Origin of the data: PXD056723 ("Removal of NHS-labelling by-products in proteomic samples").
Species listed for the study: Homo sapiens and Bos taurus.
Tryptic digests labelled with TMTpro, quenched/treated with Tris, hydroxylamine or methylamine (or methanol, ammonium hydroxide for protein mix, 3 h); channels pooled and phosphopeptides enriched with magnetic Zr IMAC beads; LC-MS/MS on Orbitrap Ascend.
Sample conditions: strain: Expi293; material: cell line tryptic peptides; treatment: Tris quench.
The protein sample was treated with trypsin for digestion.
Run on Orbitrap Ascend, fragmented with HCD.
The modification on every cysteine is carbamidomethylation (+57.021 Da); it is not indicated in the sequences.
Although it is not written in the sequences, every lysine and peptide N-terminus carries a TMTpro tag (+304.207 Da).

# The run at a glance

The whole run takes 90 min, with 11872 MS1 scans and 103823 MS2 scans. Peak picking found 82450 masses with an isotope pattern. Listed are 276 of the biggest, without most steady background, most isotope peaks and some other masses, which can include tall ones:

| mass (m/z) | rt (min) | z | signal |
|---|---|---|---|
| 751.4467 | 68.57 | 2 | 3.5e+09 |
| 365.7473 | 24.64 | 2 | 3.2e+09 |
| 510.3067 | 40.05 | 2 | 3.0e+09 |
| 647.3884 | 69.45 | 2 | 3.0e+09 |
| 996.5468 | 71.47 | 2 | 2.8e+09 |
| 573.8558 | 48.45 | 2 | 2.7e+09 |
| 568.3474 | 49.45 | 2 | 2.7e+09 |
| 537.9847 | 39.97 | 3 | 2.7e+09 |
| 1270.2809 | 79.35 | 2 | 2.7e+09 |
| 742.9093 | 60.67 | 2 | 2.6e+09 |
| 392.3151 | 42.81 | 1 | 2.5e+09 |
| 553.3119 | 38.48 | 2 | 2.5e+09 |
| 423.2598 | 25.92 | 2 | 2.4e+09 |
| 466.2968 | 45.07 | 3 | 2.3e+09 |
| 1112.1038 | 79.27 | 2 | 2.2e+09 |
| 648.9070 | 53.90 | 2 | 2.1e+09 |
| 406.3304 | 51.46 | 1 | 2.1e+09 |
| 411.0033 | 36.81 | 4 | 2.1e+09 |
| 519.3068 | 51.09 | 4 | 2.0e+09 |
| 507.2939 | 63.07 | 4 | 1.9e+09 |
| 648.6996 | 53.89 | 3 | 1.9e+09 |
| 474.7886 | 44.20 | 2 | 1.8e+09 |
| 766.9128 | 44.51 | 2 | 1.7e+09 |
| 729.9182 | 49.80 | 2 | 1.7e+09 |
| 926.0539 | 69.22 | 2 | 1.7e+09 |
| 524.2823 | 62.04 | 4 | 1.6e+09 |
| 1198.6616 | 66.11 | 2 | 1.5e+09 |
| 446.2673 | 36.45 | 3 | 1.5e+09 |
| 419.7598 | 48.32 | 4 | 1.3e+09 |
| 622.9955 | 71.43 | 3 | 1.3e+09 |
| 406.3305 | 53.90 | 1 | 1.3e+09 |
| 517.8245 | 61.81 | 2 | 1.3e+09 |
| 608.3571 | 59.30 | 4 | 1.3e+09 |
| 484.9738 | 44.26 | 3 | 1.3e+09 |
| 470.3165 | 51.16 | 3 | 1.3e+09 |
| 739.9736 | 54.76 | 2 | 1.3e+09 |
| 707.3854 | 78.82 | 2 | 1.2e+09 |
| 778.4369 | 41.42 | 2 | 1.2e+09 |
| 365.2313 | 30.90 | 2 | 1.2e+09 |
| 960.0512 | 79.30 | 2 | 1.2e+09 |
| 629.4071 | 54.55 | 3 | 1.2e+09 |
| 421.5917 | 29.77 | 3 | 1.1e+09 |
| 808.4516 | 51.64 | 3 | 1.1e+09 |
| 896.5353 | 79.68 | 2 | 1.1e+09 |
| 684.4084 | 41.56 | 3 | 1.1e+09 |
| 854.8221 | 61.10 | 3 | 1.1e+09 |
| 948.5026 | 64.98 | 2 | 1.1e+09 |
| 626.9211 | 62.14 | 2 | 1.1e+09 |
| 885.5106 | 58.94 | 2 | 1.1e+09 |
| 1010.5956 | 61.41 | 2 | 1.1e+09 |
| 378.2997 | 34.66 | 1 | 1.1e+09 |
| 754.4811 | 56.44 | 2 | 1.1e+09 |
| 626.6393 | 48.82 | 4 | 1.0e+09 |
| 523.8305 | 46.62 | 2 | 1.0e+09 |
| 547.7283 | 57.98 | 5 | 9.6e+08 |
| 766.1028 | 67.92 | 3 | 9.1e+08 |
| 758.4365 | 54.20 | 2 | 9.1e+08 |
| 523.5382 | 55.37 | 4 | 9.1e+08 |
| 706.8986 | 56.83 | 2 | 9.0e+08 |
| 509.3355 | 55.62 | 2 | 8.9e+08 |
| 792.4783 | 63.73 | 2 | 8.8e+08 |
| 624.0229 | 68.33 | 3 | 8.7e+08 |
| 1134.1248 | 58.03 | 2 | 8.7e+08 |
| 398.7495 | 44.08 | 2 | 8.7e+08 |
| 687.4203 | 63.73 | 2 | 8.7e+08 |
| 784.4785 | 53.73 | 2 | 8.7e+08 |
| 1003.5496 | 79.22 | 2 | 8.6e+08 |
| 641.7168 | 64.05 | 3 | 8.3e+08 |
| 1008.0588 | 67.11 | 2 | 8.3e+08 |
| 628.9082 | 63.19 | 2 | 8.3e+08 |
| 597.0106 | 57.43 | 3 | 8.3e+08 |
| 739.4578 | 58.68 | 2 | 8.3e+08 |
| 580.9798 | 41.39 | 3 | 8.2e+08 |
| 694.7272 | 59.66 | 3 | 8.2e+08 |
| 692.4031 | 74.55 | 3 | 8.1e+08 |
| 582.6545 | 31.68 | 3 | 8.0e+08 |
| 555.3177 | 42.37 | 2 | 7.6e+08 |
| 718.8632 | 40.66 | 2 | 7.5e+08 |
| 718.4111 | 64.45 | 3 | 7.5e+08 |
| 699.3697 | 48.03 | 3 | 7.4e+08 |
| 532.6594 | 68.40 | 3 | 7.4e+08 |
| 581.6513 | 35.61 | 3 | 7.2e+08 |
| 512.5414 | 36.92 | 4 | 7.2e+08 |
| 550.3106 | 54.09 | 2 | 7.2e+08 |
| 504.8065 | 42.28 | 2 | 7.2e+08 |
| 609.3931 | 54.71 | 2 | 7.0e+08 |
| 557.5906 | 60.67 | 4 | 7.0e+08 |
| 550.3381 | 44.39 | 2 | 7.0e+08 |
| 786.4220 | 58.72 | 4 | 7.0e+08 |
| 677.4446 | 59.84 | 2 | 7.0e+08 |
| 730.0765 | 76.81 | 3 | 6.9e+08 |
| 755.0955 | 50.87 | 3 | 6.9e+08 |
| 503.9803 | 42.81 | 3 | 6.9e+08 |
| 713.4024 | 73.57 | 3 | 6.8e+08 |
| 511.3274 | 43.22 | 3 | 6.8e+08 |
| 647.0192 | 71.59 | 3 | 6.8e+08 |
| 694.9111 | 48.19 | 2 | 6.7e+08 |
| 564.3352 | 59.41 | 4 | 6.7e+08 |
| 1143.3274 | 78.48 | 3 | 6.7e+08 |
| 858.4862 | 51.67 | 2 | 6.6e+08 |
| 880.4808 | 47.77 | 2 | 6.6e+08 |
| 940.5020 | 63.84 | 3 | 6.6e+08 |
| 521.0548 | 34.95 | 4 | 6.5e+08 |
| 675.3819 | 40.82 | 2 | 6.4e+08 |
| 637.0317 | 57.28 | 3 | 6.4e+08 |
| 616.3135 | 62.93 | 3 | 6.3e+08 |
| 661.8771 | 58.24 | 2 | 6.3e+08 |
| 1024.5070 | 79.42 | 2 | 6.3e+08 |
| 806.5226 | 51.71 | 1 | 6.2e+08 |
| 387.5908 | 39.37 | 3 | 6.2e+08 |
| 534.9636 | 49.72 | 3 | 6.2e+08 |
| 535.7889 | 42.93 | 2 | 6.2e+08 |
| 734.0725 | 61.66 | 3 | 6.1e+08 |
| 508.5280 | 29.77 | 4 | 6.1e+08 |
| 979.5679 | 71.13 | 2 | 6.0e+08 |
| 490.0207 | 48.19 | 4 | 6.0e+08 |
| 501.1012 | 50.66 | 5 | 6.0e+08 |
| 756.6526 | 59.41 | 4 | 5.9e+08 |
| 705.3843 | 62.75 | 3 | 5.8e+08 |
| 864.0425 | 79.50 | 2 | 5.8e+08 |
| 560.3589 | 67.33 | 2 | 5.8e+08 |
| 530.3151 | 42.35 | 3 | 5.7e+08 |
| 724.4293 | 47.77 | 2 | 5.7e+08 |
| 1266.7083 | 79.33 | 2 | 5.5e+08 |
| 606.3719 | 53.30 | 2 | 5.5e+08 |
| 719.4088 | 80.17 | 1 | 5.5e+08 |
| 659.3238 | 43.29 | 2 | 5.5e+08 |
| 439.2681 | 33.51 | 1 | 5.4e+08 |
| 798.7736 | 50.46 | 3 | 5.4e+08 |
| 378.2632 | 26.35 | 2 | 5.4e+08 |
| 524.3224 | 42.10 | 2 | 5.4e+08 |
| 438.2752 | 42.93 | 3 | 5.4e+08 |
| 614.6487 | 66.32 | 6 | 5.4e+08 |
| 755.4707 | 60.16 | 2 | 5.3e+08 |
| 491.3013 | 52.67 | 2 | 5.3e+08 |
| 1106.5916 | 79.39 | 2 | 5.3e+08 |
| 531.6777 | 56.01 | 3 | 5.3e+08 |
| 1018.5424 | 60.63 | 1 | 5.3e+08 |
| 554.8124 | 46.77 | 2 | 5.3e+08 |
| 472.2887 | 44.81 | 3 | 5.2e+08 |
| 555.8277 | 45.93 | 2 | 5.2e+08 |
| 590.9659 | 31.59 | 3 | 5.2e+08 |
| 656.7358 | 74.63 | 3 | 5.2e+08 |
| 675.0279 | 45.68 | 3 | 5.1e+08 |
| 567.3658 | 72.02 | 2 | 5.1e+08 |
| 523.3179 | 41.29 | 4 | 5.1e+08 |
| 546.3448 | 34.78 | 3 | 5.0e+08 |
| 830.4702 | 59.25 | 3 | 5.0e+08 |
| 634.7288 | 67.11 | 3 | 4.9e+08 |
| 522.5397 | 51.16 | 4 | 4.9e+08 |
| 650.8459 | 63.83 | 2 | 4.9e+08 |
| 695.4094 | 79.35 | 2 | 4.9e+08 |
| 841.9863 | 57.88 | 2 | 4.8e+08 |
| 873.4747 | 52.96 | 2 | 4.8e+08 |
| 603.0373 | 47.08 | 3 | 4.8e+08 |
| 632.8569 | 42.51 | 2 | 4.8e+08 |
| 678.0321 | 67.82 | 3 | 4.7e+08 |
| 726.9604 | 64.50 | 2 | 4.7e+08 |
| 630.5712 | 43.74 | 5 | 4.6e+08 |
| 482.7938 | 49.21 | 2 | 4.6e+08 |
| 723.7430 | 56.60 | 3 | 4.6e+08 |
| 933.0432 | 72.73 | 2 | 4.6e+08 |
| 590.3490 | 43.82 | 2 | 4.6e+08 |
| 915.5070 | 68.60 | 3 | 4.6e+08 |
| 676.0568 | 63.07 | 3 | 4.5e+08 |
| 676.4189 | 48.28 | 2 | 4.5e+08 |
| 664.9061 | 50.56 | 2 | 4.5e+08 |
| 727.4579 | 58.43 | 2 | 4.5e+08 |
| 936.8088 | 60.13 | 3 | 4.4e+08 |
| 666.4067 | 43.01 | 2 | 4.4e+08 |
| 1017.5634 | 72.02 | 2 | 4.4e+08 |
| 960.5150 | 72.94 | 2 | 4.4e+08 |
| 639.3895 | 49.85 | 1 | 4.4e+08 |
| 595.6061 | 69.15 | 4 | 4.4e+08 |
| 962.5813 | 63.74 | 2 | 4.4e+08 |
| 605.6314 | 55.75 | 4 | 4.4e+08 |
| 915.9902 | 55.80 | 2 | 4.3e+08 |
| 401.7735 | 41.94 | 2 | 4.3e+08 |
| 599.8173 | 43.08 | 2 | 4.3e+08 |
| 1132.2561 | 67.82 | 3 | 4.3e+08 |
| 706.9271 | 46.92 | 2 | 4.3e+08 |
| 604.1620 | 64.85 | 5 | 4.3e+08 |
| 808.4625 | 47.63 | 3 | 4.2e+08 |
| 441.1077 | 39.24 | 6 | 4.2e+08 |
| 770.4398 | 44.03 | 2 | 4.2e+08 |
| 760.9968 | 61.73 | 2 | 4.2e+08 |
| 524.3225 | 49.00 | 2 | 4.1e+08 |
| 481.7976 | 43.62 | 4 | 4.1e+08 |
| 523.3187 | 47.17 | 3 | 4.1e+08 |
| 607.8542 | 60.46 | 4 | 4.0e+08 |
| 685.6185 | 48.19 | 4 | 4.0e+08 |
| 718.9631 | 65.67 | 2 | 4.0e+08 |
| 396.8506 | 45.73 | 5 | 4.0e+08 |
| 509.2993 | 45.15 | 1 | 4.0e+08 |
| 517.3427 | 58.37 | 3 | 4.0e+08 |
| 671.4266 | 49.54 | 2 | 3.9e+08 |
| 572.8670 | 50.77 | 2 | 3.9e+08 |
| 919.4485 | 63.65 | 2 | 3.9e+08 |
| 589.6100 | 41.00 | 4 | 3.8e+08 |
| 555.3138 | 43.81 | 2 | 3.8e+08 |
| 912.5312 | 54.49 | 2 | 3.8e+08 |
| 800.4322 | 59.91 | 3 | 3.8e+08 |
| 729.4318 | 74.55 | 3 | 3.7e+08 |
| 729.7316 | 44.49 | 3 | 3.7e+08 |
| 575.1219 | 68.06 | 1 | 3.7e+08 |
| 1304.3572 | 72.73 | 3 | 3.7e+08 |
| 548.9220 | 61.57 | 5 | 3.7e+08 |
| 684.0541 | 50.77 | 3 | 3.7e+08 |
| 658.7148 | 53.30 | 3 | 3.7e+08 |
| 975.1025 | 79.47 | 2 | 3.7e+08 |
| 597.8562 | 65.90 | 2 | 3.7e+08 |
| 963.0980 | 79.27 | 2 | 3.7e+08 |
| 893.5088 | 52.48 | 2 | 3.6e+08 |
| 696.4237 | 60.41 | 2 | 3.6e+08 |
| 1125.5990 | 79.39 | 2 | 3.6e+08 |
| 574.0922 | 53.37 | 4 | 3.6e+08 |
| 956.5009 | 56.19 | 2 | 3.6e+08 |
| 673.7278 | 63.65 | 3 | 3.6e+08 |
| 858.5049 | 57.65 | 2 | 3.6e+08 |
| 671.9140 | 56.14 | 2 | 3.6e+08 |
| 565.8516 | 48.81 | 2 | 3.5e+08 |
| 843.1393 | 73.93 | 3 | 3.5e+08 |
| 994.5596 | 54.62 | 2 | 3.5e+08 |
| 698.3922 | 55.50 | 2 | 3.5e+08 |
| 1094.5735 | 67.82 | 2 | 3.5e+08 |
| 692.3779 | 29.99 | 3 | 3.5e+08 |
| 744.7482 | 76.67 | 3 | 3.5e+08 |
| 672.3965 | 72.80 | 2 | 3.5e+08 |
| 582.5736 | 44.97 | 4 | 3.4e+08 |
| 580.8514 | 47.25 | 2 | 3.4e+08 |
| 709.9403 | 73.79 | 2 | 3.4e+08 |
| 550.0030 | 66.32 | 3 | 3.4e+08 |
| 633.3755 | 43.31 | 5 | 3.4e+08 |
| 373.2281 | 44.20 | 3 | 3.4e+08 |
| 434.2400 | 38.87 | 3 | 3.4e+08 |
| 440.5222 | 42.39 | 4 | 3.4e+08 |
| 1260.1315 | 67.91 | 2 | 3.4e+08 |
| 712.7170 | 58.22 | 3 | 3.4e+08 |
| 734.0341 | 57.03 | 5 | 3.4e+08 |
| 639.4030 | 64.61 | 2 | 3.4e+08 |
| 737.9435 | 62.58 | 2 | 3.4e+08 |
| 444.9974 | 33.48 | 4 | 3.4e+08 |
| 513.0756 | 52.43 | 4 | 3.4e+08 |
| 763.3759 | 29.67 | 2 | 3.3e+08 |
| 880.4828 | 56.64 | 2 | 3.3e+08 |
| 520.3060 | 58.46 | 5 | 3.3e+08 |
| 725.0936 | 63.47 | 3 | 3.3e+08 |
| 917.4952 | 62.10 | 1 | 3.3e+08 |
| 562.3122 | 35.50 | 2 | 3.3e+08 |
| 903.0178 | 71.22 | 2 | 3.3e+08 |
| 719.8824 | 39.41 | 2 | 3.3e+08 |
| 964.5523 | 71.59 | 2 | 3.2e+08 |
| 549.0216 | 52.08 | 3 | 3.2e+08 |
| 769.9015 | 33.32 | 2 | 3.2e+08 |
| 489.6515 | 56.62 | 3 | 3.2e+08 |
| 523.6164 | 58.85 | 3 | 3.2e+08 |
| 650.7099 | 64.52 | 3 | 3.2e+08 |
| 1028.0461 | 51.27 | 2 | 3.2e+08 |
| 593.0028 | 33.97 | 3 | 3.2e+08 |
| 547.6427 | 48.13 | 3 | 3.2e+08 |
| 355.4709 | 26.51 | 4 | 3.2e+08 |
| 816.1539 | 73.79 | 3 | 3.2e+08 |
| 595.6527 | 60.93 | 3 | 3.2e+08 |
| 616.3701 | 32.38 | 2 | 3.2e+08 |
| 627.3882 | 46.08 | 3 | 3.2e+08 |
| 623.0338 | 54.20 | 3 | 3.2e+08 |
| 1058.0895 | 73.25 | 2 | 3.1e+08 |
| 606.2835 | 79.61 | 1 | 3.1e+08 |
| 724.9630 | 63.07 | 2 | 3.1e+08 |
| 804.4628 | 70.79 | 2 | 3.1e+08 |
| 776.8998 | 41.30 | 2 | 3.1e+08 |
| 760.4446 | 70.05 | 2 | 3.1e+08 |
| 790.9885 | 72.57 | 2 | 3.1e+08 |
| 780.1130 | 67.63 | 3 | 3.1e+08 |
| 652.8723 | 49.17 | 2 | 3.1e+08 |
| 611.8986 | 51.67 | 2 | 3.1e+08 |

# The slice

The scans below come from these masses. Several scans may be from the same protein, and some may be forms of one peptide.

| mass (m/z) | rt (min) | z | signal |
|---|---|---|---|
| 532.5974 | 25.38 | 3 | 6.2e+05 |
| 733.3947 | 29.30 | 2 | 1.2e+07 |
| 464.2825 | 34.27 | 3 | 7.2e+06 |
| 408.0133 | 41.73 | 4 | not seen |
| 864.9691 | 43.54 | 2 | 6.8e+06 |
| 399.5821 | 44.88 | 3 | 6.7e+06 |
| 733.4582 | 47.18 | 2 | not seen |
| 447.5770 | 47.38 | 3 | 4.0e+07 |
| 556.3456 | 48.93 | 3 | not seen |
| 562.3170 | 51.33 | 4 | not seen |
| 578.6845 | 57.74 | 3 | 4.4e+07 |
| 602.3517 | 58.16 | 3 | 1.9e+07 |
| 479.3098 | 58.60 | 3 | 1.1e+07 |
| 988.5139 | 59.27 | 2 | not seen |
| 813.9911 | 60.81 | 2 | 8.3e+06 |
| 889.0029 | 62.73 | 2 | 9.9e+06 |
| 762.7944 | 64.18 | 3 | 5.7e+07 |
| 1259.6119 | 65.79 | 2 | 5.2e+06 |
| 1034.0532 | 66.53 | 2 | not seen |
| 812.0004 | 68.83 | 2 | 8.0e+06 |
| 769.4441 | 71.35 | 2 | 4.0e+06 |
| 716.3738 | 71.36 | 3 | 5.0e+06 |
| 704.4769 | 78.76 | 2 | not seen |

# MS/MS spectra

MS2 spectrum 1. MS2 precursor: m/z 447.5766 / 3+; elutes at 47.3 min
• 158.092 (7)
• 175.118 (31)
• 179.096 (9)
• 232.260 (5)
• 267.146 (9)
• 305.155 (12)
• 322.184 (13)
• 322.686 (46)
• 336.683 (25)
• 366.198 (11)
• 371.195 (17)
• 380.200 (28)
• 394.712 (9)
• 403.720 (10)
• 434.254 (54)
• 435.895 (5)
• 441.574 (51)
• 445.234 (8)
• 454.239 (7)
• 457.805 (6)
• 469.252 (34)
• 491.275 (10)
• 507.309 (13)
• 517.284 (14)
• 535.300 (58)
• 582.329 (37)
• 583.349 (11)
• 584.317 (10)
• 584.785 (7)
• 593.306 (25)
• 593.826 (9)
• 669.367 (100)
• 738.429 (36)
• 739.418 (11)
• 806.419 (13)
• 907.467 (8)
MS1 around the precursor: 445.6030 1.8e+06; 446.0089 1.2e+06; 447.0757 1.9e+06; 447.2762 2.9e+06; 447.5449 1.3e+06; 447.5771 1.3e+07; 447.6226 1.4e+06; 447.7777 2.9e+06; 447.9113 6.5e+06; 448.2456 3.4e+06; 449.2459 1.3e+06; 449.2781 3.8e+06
ID: ETHSLFFR (confident)
Annotation: 158.09 y1-17; 175.12 y1; 305.16 y2-17; 322.18 y2; 336.68 b3^2+; 371.20 b4-18^2+; 380.20 b4^2+; 394.71 y6-18^2+; 403.72 y6^2+; 434.25 b1; 441.57 p-18^3+; 445.23 y7-18^2+; 454.24 y7^2+; 469.25 y3; 507.31 a2; 517.28 b2-18; 535.30 b2; 582.33 y4; 669.37 y5; 806.42 y6; 907.47 y7

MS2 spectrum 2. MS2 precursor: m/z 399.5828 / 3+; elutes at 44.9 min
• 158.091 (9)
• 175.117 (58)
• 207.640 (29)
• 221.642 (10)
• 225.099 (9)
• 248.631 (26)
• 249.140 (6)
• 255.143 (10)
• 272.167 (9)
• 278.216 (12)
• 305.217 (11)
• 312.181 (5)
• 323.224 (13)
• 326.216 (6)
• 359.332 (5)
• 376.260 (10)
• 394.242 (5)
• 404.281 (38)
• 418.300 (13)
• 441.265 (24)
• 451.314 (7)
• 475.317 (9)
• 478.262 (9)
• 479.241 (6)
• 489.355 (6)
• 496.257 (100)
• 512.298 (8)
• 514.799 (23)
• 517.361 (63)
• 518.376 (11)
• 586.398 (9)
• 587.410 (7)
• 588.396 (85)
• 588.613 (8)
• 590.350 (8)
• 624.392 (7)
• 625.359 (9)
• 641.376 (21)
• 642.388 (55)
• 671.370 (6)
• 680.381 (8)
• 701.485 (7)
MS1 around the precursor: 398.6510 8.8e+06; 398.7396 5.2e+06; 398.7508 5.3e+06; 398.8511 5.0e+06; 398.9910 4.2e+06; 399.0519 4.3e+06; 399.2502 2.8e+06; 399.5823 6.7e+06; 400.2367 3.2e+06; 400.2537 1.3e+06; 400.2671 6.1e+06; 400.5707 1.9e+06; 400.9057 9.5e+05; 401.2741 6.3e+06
ID: VLALPSHR (confident)
Annotation: 158.09 y1-17; 175.12 y1; 248.63 y4^2+; 312.18 y2; 404.28 b1; 479.24 y4-17; 496.26 y4; 517.36 b2; 588.40 b3; 680.38 y6; 701.49 b4

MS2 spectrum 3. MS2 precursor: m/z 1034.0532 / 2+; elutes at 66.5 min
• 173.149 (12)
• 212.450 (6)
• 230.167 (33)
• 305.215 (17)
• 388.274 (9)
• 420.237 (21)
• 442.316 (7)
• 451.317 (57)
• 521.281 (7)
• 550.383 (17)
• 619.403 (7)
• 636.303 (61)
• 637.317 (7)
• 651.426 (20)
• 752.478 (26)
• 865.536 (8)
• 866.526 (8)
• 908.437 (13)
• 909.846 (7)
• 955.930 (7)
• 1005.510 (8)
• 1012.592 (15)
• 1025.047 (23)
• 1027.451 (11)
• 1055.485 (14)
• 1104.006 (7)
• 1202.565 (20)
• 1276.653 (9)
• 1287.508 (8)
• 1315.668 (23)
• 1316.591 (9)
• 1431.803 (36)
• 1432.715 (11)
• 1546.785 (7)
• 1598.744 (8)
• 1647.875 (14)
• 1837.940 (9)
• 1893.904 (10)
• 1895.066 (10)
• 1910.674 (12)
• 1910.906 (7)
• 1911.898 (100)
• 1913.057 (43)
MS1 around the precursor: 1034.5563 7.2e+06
ID: DTN(+0.98)GSQFFITTVK (confident)
Annotation: 420.24 b1; 451.32 y1; 521.28 b2; 550.38 y2; 636.30 b3; 651.43 y3; 752.48 y4; 1025.05 p-18^2+; 1055.49 b7; 1202.57 b8; 1431.80 y10; 1647.88 y12

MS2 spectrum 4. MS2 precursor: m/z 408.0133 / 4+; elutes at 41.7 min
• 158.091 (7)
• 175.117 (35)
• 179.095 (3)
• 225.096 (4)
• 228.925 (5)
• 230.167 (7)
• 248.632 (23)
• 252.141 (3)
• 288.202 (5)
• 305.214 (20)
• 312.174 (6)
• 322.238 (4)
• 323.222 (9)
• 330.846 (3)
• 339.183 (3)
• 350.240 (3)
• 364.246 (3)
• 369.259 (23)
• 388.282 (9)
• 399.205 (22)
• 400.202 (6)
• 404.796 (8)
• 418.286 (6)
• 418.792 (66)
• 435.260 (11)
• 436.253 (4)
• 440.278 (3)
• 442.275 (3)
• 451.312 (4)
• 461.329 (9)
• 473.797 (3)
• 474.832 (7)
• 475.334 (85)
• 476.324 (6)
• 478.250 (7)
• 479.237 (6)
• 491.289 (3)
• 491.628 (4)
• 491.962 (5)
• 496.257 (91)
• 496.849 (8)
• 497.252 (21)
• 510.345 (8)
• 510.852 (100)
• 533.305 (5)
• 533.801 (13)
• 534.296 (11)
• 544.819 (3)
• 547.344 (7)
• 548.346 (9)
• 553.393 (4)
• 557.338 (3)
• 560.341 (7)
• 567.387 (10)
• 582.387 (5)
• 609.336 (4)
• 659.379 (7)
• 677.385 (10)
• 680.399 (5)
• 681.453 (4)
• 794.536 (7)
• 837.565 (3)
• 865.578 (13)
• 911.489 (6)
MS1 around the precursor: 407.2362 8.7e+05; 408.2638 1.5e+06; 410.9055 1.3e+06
Against scan 2, the neutral mass is about 432.30 Da heavier. Recurring here: that scan's y1, y2, y4 and y4^2+.
ID: KVLALPSHR (confident)
Annotation: 158.09 y1-17; 175.12 y1; 225.10 int(SH); 248.63 y4^2+; 305.21 intact tag; 312.17 y2; 369.26 b1^2+; 399.21 y3; 418.79 b2^2+; 475.33 b3^2+; 478.25 y4-18; 496.26 y4; 510.85 b4^2+; 567.39 b5^2+; 609.34 y5

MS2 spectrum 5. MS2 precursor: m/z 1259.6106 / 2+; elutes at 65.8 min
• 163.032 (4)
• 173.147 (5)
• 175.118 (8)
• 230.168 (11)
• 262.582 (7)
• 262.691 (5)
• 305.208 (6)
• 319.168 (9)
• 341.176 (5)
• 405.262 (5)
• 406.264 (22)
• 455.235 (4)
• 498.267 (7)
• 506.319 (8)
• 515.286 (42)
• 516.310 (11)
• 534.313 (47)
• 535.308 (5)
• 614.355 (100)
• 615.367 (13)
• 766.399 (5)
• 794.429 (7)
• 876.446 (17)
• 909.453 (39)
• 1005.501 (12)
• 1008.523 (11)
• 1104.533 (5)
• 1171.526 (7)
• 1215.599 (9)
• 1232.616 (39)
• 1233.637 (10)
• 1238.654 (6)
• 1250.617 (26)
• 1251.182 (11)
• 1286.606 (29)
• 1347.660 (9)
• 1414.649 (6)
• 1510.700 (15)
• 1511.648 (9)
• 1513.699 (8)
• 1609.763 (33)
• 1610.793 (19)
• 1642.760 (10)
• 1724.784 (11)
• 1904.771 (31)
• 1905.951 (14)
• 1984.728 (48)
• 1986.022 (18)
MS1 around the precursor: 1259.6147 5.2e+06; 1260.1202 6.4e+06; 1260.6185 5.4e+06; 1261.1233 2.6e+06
ID: TQPYDVYDQVEFDVPVGSR (confident)
Annotation: 175.12 y1; 319.17 y3; 341.18 int(PVGS); 406.26 b1; 498.27 y5-17; 506.32 a2; 515.29 y5; 516.31 b2-18; 534.31 b2; 614.36 y6; 794.43 b4; 876.45 y8; 909.45 b5; 1005.50 y9; 1008.52 b6; 1215.60 y11-17; 1232.62 y11; 1250.62 p-18^2+; 1286.61 b8; 1347.66 y12; 1414.65 b9; 1510.70 y13; 1609.76 y14; 1642.76 b11; 1724.78 y15

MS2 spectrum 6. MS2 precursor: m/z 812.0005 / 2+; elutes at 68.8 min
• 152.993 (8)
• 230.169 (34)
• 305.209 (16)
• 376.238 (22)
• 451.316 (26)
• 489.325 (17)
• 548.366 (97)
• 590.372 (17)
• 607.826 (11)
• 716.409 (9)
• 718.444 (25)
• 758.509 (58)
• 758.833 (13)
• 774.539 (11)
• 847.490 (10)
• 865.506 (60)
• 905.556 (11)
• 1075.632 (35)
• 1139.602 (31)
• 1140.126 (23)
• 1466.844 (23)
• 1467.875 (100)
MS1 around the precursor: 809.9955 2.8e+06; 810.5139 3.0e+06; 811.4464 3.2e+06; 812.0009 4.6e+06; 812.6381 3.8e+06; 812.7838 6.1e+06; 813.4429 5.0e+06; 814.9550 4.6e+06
ID: ALTQFPLPK (confident)
Annotation: 305.21 intact tag; 451.32 y1; 489.33 b2; 548.37 y2; 590.37 b3; 718.44 b4; 758.51 y4; 847.49 b5-18; 865.51 b5; 905.56 y5; 1075.63 b7

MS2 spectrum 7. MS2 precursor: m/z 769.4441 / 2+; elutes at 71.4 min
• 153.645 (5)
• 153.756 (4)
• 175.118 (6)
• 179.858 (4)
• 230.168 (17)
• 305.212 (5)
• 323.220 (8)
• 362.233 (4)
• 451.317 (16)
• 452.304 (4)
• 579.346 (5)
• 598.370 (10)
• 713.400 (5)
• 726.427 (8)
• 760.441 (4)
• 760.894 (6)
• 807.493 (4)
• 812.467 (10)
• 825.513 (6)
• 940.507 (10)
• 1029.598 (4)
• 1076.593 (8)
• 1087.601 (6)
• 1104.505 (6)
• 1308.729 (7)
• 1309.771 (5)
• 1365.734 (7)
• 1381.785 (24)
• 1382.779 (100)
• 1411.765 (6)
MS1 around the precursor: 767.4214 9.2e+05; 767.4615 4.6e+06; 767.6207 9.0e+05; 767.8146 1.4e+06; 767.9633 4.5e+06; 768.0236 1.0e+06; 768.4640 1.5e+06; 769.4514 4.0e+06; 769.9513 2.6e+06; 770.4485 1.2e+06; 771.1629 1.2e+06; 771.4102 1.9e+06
ID: GFGFVQFK (confident)
Annotation: 305.21 intact tag; 362.23 b1; 451.32 y1; 713.40 b4; 760.44 p-18^2+; 812.47 b5; 825.51 y4; 940.51 b6; 1029.60 y6; 1087.60 b7

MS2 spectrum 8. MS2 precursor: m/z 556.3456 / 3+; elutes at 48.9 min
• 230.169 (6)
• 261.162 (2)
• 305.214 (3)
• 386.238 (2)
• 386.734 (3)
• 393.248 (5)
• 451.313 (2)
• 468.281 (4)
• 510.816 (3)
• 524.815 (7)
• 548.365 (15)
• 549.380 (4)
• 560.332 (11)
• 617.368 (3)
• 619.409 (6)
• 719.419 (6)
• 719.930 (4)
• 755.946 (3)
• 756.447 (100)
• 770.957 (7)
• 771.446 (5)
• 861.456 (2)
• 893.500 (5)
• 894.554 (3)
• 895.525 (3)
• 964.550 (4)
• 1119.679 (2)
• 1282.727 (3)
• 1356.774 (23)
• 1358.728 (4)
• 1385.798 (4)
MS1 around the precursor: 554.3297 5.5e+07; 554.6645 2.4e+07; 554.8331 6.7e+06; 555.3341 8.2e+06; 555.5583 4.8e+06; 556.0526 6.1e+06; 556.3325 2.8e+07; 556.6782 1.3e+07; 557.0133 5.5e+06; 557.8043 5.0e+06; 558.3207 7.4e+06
ID: HKSSAPK (probable)
Annotation: 451.31 y1; 524.82 b4^2+; 548.37 y2; 560.33 b5^2+; 619.41 y3

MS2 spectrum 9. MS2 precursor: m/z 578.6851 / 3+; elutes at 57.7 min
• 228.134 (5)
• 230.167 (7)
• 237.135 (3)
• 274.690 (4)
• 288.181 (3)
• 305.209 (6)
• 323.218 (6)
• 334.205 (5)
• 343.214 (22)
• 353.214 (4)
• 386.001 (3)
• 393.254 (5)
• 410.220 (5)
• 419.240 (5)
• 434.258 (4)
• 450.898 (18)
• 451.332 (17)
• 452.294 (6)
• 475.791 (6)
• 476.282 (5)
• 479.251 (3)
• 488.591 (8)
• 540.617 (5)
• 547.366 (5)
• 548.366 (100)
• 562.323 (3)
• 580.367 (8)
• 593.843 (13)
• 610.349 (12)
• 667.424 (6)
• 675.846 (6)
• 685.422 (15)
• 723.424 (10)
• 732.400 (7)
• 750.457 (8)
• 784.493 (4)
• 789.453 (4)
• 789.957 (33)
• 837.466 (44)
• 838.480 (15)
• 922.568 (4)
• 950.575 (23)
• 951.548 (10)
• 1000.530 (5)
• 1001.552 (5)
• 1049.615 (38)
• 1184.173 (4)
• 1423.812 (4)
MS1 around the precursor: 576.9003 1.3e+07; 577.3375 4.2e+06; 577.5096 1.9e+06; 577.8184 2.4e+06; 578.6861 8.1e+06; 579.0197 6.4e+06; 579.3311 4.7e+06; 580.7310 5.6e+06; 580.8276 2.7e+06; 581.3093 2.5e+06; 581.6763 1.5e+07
ID: FGTINIVHPK (confident)
Annotation: 274.69 y2^2+; 305.21 intact tag; 343.21 y3^2+; 548.37 y2; 593.84 b8^2+; 610.35 b3; 685.42 y3; 723.42 b4; 784.49 y4; 837.47 b5; 1049.62 b7

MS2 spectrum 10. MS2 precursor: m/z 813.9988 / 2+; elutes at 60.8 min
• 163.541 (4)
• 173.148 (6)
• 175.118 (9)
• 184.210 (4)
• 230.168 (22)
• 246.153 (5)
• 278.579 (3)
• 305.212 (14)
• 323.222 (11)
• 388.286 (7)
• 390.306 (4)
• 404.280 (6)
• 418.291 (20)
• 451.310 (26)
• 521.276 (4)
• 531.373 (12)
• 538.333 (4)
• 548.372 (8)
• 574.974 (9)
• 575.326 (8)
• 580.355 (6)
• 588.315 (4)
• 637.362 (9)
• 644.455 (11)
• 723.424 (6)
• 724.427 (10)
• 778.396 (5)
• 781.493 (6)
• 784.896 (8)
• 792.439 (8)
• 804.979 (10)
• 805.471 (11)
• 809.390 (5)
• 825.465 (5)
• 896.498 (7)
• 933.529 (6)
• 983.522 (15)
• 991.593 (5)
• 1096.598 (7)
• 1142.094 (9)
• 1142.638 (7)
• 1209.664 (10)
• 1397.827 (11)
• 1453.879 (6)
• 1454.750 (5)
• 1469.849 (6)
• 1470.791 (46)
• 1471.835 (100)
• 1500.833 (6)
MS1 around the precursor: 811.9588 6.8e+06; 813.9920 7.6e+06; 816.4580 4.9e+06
ID: LLLSATSGEK (probable)
Annotation: 305.21 intact tag; 390.31 a1; 418.29 b1; 451.31 y1; 531.37 b2; 580.36 y2; 644.46 b3; 724.43 y4; 804.98 p-18^2+; 805.47 p-17^2+; 825.47 y5; 896.50 y6; 983.52 y7; 1096.60 y8; 1209.66 y9

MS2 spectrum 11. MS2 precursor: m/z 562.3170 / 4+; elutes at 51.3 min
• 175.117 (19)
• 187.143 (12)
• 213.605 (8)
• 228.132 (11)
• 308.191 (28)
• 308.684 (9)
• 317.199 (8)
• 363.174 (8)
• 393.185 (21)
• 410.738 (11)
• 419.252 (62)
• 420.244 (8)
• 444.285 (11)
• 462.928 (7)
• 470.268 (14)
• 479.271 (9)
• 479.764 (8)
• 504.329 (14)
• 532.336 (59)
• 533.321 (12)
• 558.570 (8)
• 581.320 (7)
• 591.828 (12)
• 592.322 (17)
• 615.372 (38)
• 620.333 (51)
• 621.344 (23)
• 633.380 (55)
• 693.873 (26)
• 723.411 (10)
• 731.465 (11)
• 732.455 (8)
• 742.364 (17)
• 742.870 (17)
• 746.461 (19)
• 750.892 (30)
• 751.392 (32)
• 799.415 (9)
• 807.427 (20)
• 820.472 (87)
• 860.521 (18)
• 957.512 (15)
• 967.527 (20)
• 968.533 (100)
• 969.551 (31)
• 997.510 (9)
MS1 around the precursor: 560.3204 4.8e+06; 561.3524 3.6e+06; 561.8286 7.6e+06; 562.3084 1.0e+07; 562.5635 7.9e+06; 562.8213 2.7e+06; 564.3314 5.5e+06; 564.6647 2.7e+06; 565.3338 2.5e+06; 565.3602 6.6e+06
ID: NITLNFGPQHPAAHGVLR (possible) / NLTLNFGPQHPAAHGVLR (unlikely)
Leucine and isoleucine cannot be told apart here.
Annotation (first sequence): 175.12 y1; 228.13 int(LN); 363.17 int(PQH); 410.74 y8^2+; 419.25 b1; 444.29 y4; 479.27 y9^2+; 532.34 b2; 591.83 y11^2+; 615.37 b3-18; 620.33 y12^2+; 633.38 b3; 693.87 y13^2+; 723.41 y7; 742.36 y14-17^2+; 742.87 y14-17^2+ M+1; 746.46 b4; 750.89 y14^2+; 751.39 y14^2+ M+1; 807.43 y15^2+; 820.47 y8; 860.52 b5; 957.51 y9

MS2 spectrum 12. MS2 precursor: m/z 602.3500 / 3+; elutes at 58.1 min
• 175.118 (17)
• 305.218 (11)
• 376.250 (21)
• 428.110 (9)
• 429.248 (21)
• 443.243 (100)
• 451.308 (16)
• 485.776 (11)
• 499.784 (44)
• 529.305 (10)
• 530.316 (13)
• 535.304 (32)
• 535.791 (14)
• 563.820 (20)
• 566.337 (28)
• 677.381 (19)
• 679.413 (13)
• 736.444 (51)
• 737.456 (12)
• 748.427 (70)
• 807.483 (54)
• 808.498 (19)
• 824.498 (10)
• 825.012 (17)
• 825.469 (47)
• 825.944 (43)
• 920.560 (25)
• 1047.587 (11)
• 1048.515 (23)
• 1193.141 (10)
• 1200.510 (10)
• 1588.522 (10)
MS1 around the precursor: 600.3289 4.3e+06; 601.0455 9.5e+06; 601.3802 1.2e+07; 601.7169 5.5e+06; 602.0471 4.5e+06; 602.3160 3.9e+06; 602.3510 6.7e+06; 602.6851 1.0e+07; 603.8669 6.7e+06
ID: APGFAHLAGLDK (confident)
Annotation: 376.25 b1; 443.24 b6^2+; 451.31 y1; 499.78 b7^2+; 529.31 y7^2+; 530.32 b3; 535.30 b8^2+; 563.82 b9^2+; 566.34 y2; 677.38 b4; 679.41 y3; 736.44 y4; 748.43 b5; 807.48 y5; 920.56 y6

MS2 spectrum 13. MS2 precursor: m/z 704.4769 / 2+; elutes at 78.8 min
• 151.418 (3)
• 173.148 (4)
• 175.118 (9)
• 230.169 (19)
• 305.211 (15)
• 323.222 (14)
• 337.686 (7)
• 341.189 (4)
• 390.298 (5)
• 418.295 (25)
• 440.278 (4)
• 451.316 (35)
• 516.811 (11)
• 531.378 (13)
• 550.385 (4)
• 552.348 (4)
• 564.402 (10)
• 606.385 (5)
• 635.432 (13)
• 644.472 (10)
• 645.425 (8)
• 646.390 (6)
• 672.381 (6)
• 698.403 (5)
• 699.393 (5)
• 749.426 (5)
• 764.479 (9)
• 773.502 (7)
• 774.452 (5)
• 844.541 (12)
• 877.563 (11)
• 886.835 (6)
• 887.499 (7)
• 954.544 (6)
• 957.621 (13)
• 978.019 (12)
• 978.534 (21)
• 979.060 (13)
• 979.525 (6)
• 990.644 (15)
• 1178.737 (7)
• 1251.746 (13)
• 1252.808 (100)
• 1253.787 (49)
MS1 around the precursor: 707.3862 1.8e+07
ID: LILEALK (probable) / LLIEALK (unlikely)
Leucine and isoleucine cannot be told apart here.
Annotation (first sequence): 305.21 intact tag; 390.30 a1; 418.30 b1; 451.32 y1; 531.38 b2; 564.40 y2; 635.43 y3; 764.48 y4; 773.50 b4; 844.54 b5; 877.56 y5; 957.62 b6; 990.64 y6

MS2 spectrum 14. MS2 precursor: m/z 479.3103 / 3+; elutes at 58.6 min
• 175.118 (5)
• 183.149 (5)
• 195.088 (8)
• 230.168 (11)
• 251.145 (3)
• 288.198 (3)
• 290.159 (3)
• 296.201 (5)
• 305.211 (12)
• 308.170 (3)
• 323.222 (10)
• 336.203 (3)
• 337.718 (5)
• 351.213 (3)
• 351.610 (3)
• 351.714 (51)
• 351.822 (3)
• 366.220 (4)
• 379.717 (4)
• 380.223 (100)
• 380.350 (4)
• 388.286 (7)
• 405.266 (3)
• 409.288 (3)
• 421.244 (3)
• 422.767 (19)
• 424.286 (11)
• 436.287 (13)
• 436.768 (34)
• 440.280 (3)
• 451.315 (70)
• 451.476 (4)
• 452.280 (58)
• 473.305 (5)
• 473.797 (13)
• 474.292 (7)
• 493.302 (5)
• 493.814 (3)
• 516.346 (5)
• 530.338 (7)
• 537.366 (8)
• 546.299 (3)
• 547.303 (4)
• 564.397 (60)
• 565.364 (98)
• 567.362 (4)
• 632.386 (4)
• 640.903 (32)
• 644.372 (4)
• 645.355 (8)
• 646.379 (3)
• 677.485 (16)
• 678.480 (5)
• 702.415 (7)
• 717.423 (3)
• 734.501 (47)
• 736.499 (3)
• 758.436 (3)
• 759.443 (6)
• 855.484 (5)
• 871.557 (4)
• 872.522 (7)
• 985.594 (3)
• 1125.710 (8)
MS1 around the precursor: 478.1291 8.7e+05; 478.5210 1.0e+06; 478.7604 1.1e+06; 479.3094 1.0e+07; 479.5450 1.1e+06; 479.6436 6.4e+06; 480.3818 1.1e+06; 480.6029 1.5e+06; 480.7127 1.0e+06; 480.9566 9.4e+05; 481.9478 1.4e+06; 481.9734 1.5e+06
ID: FIHGLIK (confident)
Annotation: 305.21 intact tag; 308.17 int(IHG); 351.71 b3^2+; 380.22 b4^2+; 424.29 a1; 436.29 y5^2+; 436.77 b5^2+; 451.32 y1; 452.28 b1; 473.31 p-18^3+; 493.30 b6^2+; 537.37 a2; 564.40 y2; 565.36 b2; 677.49 y3; 702.42 b3; 734.50 y4; 759.44 b4; 871.56 y5; 872.52 b5; 985.59 b6

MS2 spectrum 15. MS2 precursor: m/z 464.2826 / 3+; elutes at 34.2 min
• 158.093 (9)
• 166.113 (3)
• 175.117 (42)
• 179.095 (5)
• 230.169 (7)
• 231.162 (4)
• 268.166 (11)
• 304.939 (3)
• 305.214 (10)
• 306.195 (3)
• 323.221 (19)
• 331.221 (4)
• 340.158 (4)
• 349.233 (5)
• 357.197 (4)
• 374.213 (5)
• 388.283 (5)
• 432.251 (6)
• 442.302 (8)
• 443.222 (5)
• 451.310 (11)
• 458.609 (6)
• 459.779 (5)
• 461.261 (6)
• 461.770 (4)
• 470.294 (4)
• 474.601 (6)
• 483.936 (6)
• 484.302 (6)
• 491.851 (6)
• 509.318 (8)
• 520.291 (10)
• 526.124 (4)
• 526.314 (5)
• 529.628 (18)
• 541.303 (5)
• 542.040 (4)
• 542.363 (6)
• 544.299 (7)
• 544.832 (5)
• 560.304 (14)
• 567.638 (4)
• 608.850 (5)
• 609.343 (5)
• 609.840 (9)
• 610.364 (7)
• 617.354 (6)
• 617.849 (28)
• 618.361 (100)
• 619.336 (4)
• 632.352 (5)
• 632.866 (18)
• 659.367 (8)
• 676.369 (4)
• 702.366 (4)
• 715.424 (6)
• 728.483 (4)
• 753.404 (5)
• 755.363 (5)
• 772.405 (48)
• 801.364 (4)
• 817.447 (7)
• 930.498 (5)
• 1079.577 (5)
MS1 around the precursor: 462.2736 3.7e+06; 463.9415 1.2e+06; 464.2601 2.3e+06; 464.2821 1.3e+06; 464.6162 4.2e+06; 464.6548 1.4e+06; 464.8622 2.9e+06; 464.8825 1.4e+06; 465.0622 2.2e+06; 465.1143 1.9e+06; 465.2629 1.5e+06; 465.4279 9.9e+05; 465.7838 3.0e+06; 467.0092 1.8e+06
ID: RISAVSVAQR (confident)
Annotation: 158.09 y1-17; 175.12 y1; 179.10 y3-17^2+; 231.16 b1^2+; 305.21 intact tag; 331.22 b3^2+; 357.20 y7-17^2+; 374.21 y3; 458.61 p-17^3+; 459.78 b6^2+; 509.32 b7^2+; 544.83 b8^2+; 560.30 y5; 659.37 y6; 715.42 b4-17; 817.45 y8

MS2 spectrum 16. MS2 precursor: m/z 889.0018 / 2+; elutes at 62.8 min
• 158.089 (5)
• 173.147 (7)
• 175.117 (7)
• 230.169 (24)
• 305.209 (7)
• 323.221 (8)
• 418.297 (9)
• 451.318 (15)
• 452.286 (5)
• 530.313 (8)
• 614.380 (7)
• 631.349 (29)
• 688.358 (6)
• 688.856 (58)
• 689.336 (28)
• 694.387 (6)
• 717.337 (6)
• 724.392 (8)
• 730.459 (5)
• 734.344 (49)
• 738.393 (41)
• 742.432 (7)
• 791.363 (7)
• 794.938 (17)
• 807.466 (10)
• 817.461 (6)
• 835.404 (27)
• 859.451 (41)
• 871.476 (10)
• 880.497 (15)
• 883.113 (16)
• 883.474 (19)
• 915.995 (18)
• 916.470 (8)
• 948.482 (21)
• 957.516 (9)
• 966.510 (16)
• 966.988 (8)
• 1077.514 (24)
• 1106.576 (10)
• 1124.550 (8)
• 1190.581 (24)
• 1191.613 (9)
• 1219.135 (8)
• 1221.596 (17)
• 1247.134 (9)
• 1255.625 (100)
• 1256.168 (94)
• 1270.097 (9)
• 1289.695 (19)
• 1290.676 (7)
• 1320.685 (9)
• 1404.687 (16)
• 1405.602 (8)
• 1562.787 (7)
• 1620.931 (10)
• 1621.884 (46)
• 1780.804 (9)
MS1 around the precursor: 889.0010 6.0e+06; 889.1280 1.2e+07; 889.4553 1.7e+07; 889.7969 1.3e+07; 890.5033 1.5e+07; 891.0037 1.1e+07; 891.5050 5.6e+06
ID: FNQLVEQYK (probable)
Annotation: 451.32 y1; 452.29 b1; 614.38 y2; 694.39 b3; 742.43 y3; 807.47 b4; 871.48 y4; 880.50 p-17^2+

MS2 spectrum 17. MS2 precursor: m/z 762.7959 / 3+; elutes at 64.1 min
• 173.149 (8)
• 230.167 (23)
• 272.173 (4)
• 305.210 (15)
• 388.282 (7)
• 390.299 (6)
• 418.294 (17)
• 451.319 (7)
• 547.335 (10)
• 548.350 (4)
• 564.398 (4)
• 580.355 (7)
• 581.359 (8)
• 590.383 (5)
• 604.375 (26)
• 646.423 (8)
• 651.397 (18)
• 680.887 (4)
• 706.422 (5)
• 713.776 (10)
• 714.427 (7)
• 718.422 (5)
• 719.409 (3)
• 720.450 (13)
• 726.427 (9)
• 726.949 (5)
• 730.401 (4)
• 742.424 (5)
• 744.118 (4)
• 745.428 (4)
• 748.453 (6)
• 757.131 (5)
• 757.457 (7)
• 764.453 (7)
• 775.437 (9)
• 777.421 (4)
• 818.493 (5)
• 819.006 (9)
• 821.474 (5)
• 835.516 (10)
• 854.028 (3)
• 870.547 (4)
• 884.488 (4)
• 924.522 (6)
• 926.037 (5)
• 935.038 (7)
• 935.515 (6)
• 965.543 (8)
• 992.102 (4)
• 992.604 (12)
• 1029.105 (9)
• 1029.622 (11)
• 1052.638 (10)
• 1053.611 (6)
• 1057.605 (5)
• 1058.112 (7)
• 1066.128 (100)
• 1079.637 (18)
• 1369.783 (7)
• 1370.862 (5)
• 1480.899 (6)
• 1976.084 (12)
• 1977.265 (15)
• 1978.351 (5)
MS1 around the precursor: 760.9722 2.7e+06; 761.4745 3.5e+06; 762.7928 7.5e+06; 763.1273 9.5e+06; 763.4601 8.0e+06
ID: IEVEKPFAIAKE (confident)
Annotation: 305.21 intact tag; 390.30 a1; 418.29 b1; 547.34 b2; 580.36 y2; 604.38 b5^2+; 651.40 y3; 726.43 b7^2+; 757.13 p-17^3+; 775.44 b4; 818.49 b9^2+; 835.52 y5; 854.03 b10^2+; 870.55 y10^2+; 926.04 y11-18^2+; 935.04 y11^2+; 965.54 y6-17; 1079.64 y7

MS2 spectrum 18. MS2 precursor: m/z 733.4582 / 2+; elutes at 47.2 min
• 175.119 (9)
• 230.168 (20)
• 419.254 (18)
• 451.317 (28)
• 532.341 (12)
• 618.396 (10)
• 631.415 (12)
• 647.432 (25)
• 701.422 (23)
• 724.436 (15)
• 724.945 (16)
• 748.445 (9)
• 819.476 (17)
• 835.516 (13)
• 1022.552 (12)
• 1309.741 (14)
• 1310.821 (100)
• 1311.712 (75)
ID: NIVSTPVK (confident)
Annotation: 419.25 b1; 451.32 y1; 532.34 b2; 631.42 b3; 647.43 y3; 701.42 b4-17; 724.95 p-17^2+; 819.48 b5; 835.52 y5

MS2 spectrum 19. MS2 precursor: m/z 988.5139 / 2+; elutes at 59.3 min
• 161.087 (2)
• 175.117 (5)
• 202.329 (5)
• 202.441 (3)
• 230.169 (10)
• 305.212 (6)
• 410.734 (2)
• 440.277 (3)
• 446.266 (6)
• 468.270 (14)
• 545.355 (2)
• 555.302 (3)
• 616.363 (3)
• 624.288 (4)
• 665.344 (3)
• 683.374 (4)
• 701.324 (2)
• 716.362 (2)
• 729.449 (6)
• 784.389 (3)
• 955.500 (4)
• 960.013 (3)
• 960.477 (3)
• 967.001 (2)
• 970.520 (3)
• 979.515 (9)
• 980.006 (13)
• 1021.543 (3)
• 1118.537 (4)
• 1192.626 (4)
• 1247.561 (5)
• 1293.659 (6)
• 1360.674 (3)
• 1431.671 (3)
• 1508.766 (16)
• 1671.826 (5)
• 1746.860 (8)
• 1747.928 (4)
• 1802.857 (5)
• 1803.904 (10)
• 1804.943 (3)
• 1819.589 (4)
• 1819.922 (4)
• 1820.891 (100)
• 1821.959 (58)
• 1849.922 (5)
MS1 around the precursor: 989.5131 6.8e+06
ID: YSQTGNYELAVALSR (confident)
Annotation: 175.12 y1; 305.21 intact tag; 440.28 a1; 446.27 y4; 468.27 b1; 555.30 b2; 616.36 y6; 665.34 b3-18; 683.37 b3; 729.45 y7; 979.52 p-18^2+; 980.01 p-17^2+; 1021.54 y9; 1118.54 b7; 1192.63 y11; 1247.56 b8; 1293.66 y12; 1360.67 b9; 1431.67 b10; 1508.77 y14

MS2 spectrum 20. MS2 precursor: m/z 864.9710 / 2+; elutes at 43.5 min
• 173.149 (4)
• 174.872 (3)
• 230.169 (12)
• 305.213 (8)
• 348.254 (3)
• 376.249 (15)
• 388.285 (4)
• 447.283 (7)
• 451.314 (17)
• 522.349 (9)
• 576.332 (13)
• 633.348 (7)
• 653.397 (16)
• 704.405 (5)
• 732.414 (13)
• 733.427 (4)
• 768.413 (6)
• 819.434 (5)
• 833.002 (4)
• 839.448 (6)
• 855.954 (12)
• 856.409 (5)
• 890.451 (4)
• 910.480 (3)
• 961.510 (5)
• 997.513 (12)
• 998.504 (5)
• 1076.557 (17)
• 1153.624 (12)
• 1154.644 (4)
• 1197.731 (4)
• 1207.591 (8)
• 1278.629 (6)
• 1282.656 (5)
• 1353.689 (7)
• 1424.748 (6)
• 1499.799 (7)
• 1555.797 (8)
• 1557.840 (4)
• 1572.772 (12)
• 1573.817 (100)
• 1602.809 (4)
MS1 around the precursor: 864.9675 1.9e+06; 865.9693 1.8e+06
ID: AAEGVSAADMAK (confident)
Annotation: 305.21 intact tag; 348.25 a1; 376.25 b1; 447.28 b2; 451.31 y1; 522.35 y2; 576.33 b3; 633.35 b4; 653.40 y3; 732.41 b5; 768.41 y4; 819.43 b6; 839.45 y5; 855.95 p-18^2+; 910.48 y6; 961.51 b8; 997.51 y7; 1076.56 b9; 1153.62 y9; 1207.59 b10; 1278.63 b11; 1282.66 y10; 1353.69 y11

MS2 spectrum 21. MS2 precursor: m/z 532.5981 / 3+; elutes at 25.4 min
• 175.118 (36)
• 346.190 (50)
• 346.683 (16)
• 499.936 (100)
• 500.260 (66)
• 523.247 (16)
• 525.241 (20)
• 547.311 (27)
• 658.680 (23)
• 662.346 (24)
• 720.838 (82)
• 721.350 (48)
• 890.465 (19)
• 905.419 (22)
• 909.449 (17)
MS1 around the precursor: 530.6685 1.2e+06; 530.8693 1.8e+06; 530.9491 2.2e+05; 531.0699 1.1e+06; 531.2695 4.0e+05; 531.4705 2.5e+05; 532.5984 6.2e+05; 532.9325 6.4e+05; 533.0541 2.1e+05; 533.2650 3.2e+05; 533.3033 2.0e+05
ID: RDDQDDVSSVR (probable)
Annotation: 175.12 y1; 346.19 b3^2+; 525.24 b6^2+; 547.31 y5; 662.35 y6; 905.42 y8

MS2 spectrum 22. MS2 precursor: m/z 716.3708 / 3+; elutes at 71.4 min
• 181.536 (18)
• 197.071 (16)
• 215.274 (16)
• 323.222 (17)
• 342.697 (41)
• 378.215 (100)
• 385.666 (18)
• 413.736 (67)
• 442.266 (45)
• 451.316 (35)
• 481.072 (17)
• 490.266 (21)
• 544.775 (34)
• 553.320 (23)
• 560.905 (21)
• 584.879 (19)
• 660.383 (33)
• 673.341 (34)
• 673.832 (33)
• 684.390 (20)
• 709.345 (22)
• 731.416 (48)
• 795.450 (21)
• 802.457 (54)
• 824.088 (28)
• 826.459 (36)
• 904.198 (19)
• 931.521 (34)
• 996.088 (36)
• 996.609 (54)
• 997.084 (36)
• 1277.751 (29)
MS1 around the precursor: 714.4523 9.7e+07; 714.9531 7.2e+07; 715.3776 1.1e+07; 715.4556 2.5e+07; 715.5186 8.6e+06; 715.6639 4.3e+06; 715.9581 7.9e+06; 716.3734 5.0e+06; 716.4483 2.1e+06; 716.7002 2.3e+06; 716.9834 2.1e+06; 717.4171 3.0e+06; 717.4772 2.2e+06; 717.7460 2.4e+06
ID: HIEAAFDQEAAAVLMAR (confident)
Annotation: 342.70 b3^2+; 378.22 b4^2+; 413.74 b5^2+; 442.27 b1; 490.27 y4; 544.78 b7^2+; 660.38 y6; 673.34 b9^2+; 684.39 b3; 731.42 y7; 802.46 y8; 826.46 b5; 931.52 y9

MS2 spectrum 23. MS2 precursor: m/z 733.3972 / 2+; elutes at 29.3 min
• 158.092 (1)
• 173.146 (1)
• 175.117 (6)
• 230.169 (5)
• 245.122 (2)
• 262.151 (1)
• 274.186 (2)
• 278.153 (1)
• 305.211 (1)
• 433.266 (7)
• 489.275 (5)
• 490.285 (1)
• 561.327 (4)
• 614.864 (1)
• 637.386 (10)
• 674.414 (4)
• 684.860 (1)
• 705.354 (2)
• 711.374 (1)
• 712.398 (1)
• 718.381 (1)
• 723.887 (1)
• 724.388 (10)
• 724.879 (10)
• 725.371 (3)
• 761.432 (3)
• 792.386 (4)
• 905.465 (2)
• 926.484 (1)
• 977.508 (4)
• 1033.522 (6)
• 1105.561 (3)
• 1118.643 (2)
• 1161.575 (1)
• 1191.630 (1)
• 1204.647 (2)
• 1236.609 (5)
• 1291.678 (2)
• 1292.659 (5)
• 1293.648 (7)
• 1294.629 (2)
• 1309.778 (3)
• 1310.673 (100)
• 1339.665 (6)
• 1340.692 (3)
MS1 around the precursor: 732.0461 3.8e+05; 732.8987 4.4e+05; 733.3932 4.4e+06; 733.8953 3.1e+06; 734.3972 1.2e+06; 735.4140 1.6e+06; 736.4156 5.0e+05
ID: QQLSSEQVSR (confident)
Annotation: 158.09 y1-17; 175.12 y1; 245.12 y2-17; 262.15 y2; 305.21 intact tag; 433.27 b1; 489.28 y4; 561.33 b2; 674.41 b3; 705.35 y6; 724.39 p-18^2+; 724.88 p-17^2+; 792.39 y7; 905.47 y8; 977.51 b6; 1033.52 y9; 1105.56 b7; 1204.65 b8; 1291.68 b9

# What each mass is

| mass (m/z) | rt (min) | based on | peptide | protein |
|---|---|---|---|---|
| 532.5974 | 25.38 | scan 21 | RDDQDDVSSVR | LARP1B |
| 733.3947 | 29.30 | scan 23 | QQLSSEQVSR | RBM28 |
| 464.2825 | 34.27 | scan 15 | RISAVSVAQR | DHX30 |
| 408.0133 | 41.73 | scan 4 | KVLALPSHR | RBM28 |
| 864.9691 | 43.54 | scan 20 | AAEGVSAADMAK | RBM28 |
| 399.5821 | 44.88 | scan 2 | VLALPSHR | RBM28 |
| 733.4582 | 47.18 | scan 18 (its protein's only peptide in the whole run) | NIVSTPVK | HMGCL (rests on one peptide) |
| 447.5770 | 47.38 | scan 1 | ETHSLFFR | DDOST |
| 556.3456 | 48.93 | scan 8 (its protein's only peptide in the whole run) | HKSSAPK | IRS1 (rests on one peptide) |
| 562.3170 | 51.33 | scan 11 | NITLNFGPQHPAAHGVLR (I or L uncertain) | NDUFS2 |
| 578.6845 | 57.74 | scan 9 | FGTINIVHPK | PSAT1 |
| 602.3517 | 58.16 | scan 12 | APGFAHLAGLDK | NDUFS2 |
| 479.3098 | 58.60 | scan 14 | FIHGLIK | DHX30 |
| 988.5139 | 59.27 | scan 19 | YSQTGNYELAVALSR | DDOST |
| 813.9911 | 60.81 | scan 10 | LLLSATSGEK | RBM28 |
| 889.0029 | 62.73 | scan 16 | FNQLVEQYK | RBM28 |
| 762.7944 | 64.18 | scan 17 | IEVEKPFAIAKE | PPIB |
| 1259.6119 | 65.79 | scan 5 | TQPYDVYDQVEFDVPVGSR | NDUFS2 |
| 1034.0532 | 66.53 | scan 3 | DTN(+0.98)GSQFFITTVK | PPIB |
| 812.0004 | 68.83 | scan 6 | ALTQFPLPK | DHX30 |
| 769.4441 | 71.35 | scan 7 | GFGFVQFK | RBM28 |
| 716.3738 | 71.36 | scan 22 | HIEAAFDQEAAAVLMAR | SEC23B |
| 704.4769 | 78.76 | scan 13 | LILEALK | LARP1B (or a close relative) |

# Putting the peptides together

- Scans 1 and 19: 2 peptides of Dolichyl-diphosphooligosaccharide--protein glycosyltransferase 48 kDa subunit (DDOST, P39656). These scans cover residues 58-65 and 283-297 of its 456 residues.
- Scans 2, 4, 7, 10, 16, 20 and 23: 7 peptides of RNA-binding protein 28 (RBM28, Q9NW13). These scans cover residues 155-162, 454-465, 506-515, 669-677, 709-718 and 730-738 of its 759 residues.
- Scans 3 and 17: 2 peptides of Peptidyl-prolyl cis-trans isomerase B (PPIB, P23284). These scans cover residues 146-158 and 205-216 of its 216 residues.
- Scans 5, 11 and 12: 3 peptides of NADH dehydrogenase [ubiquinone] iron-sulfur protein 2, mitochondrial (NDUFS2, O75306). These scans cover residues 79-96, 305-323 and 426-437 of its 463 residues.
- Scans 6, 14 and 15: 3 peptides of ATP-dependent RNA helicase DHX30 (DHX30, Q7L2E3). These scans cover residues 238-246, 493-502 and 974-980 of its 1194 residues.
- Scans 13 and 21: 2 peptides of La-related protein 1B (LARP1B, Q659C4). These scans cover residues 128-138 and 268-274 of its 914 residues. 1 of the peptides could also come from a close relative.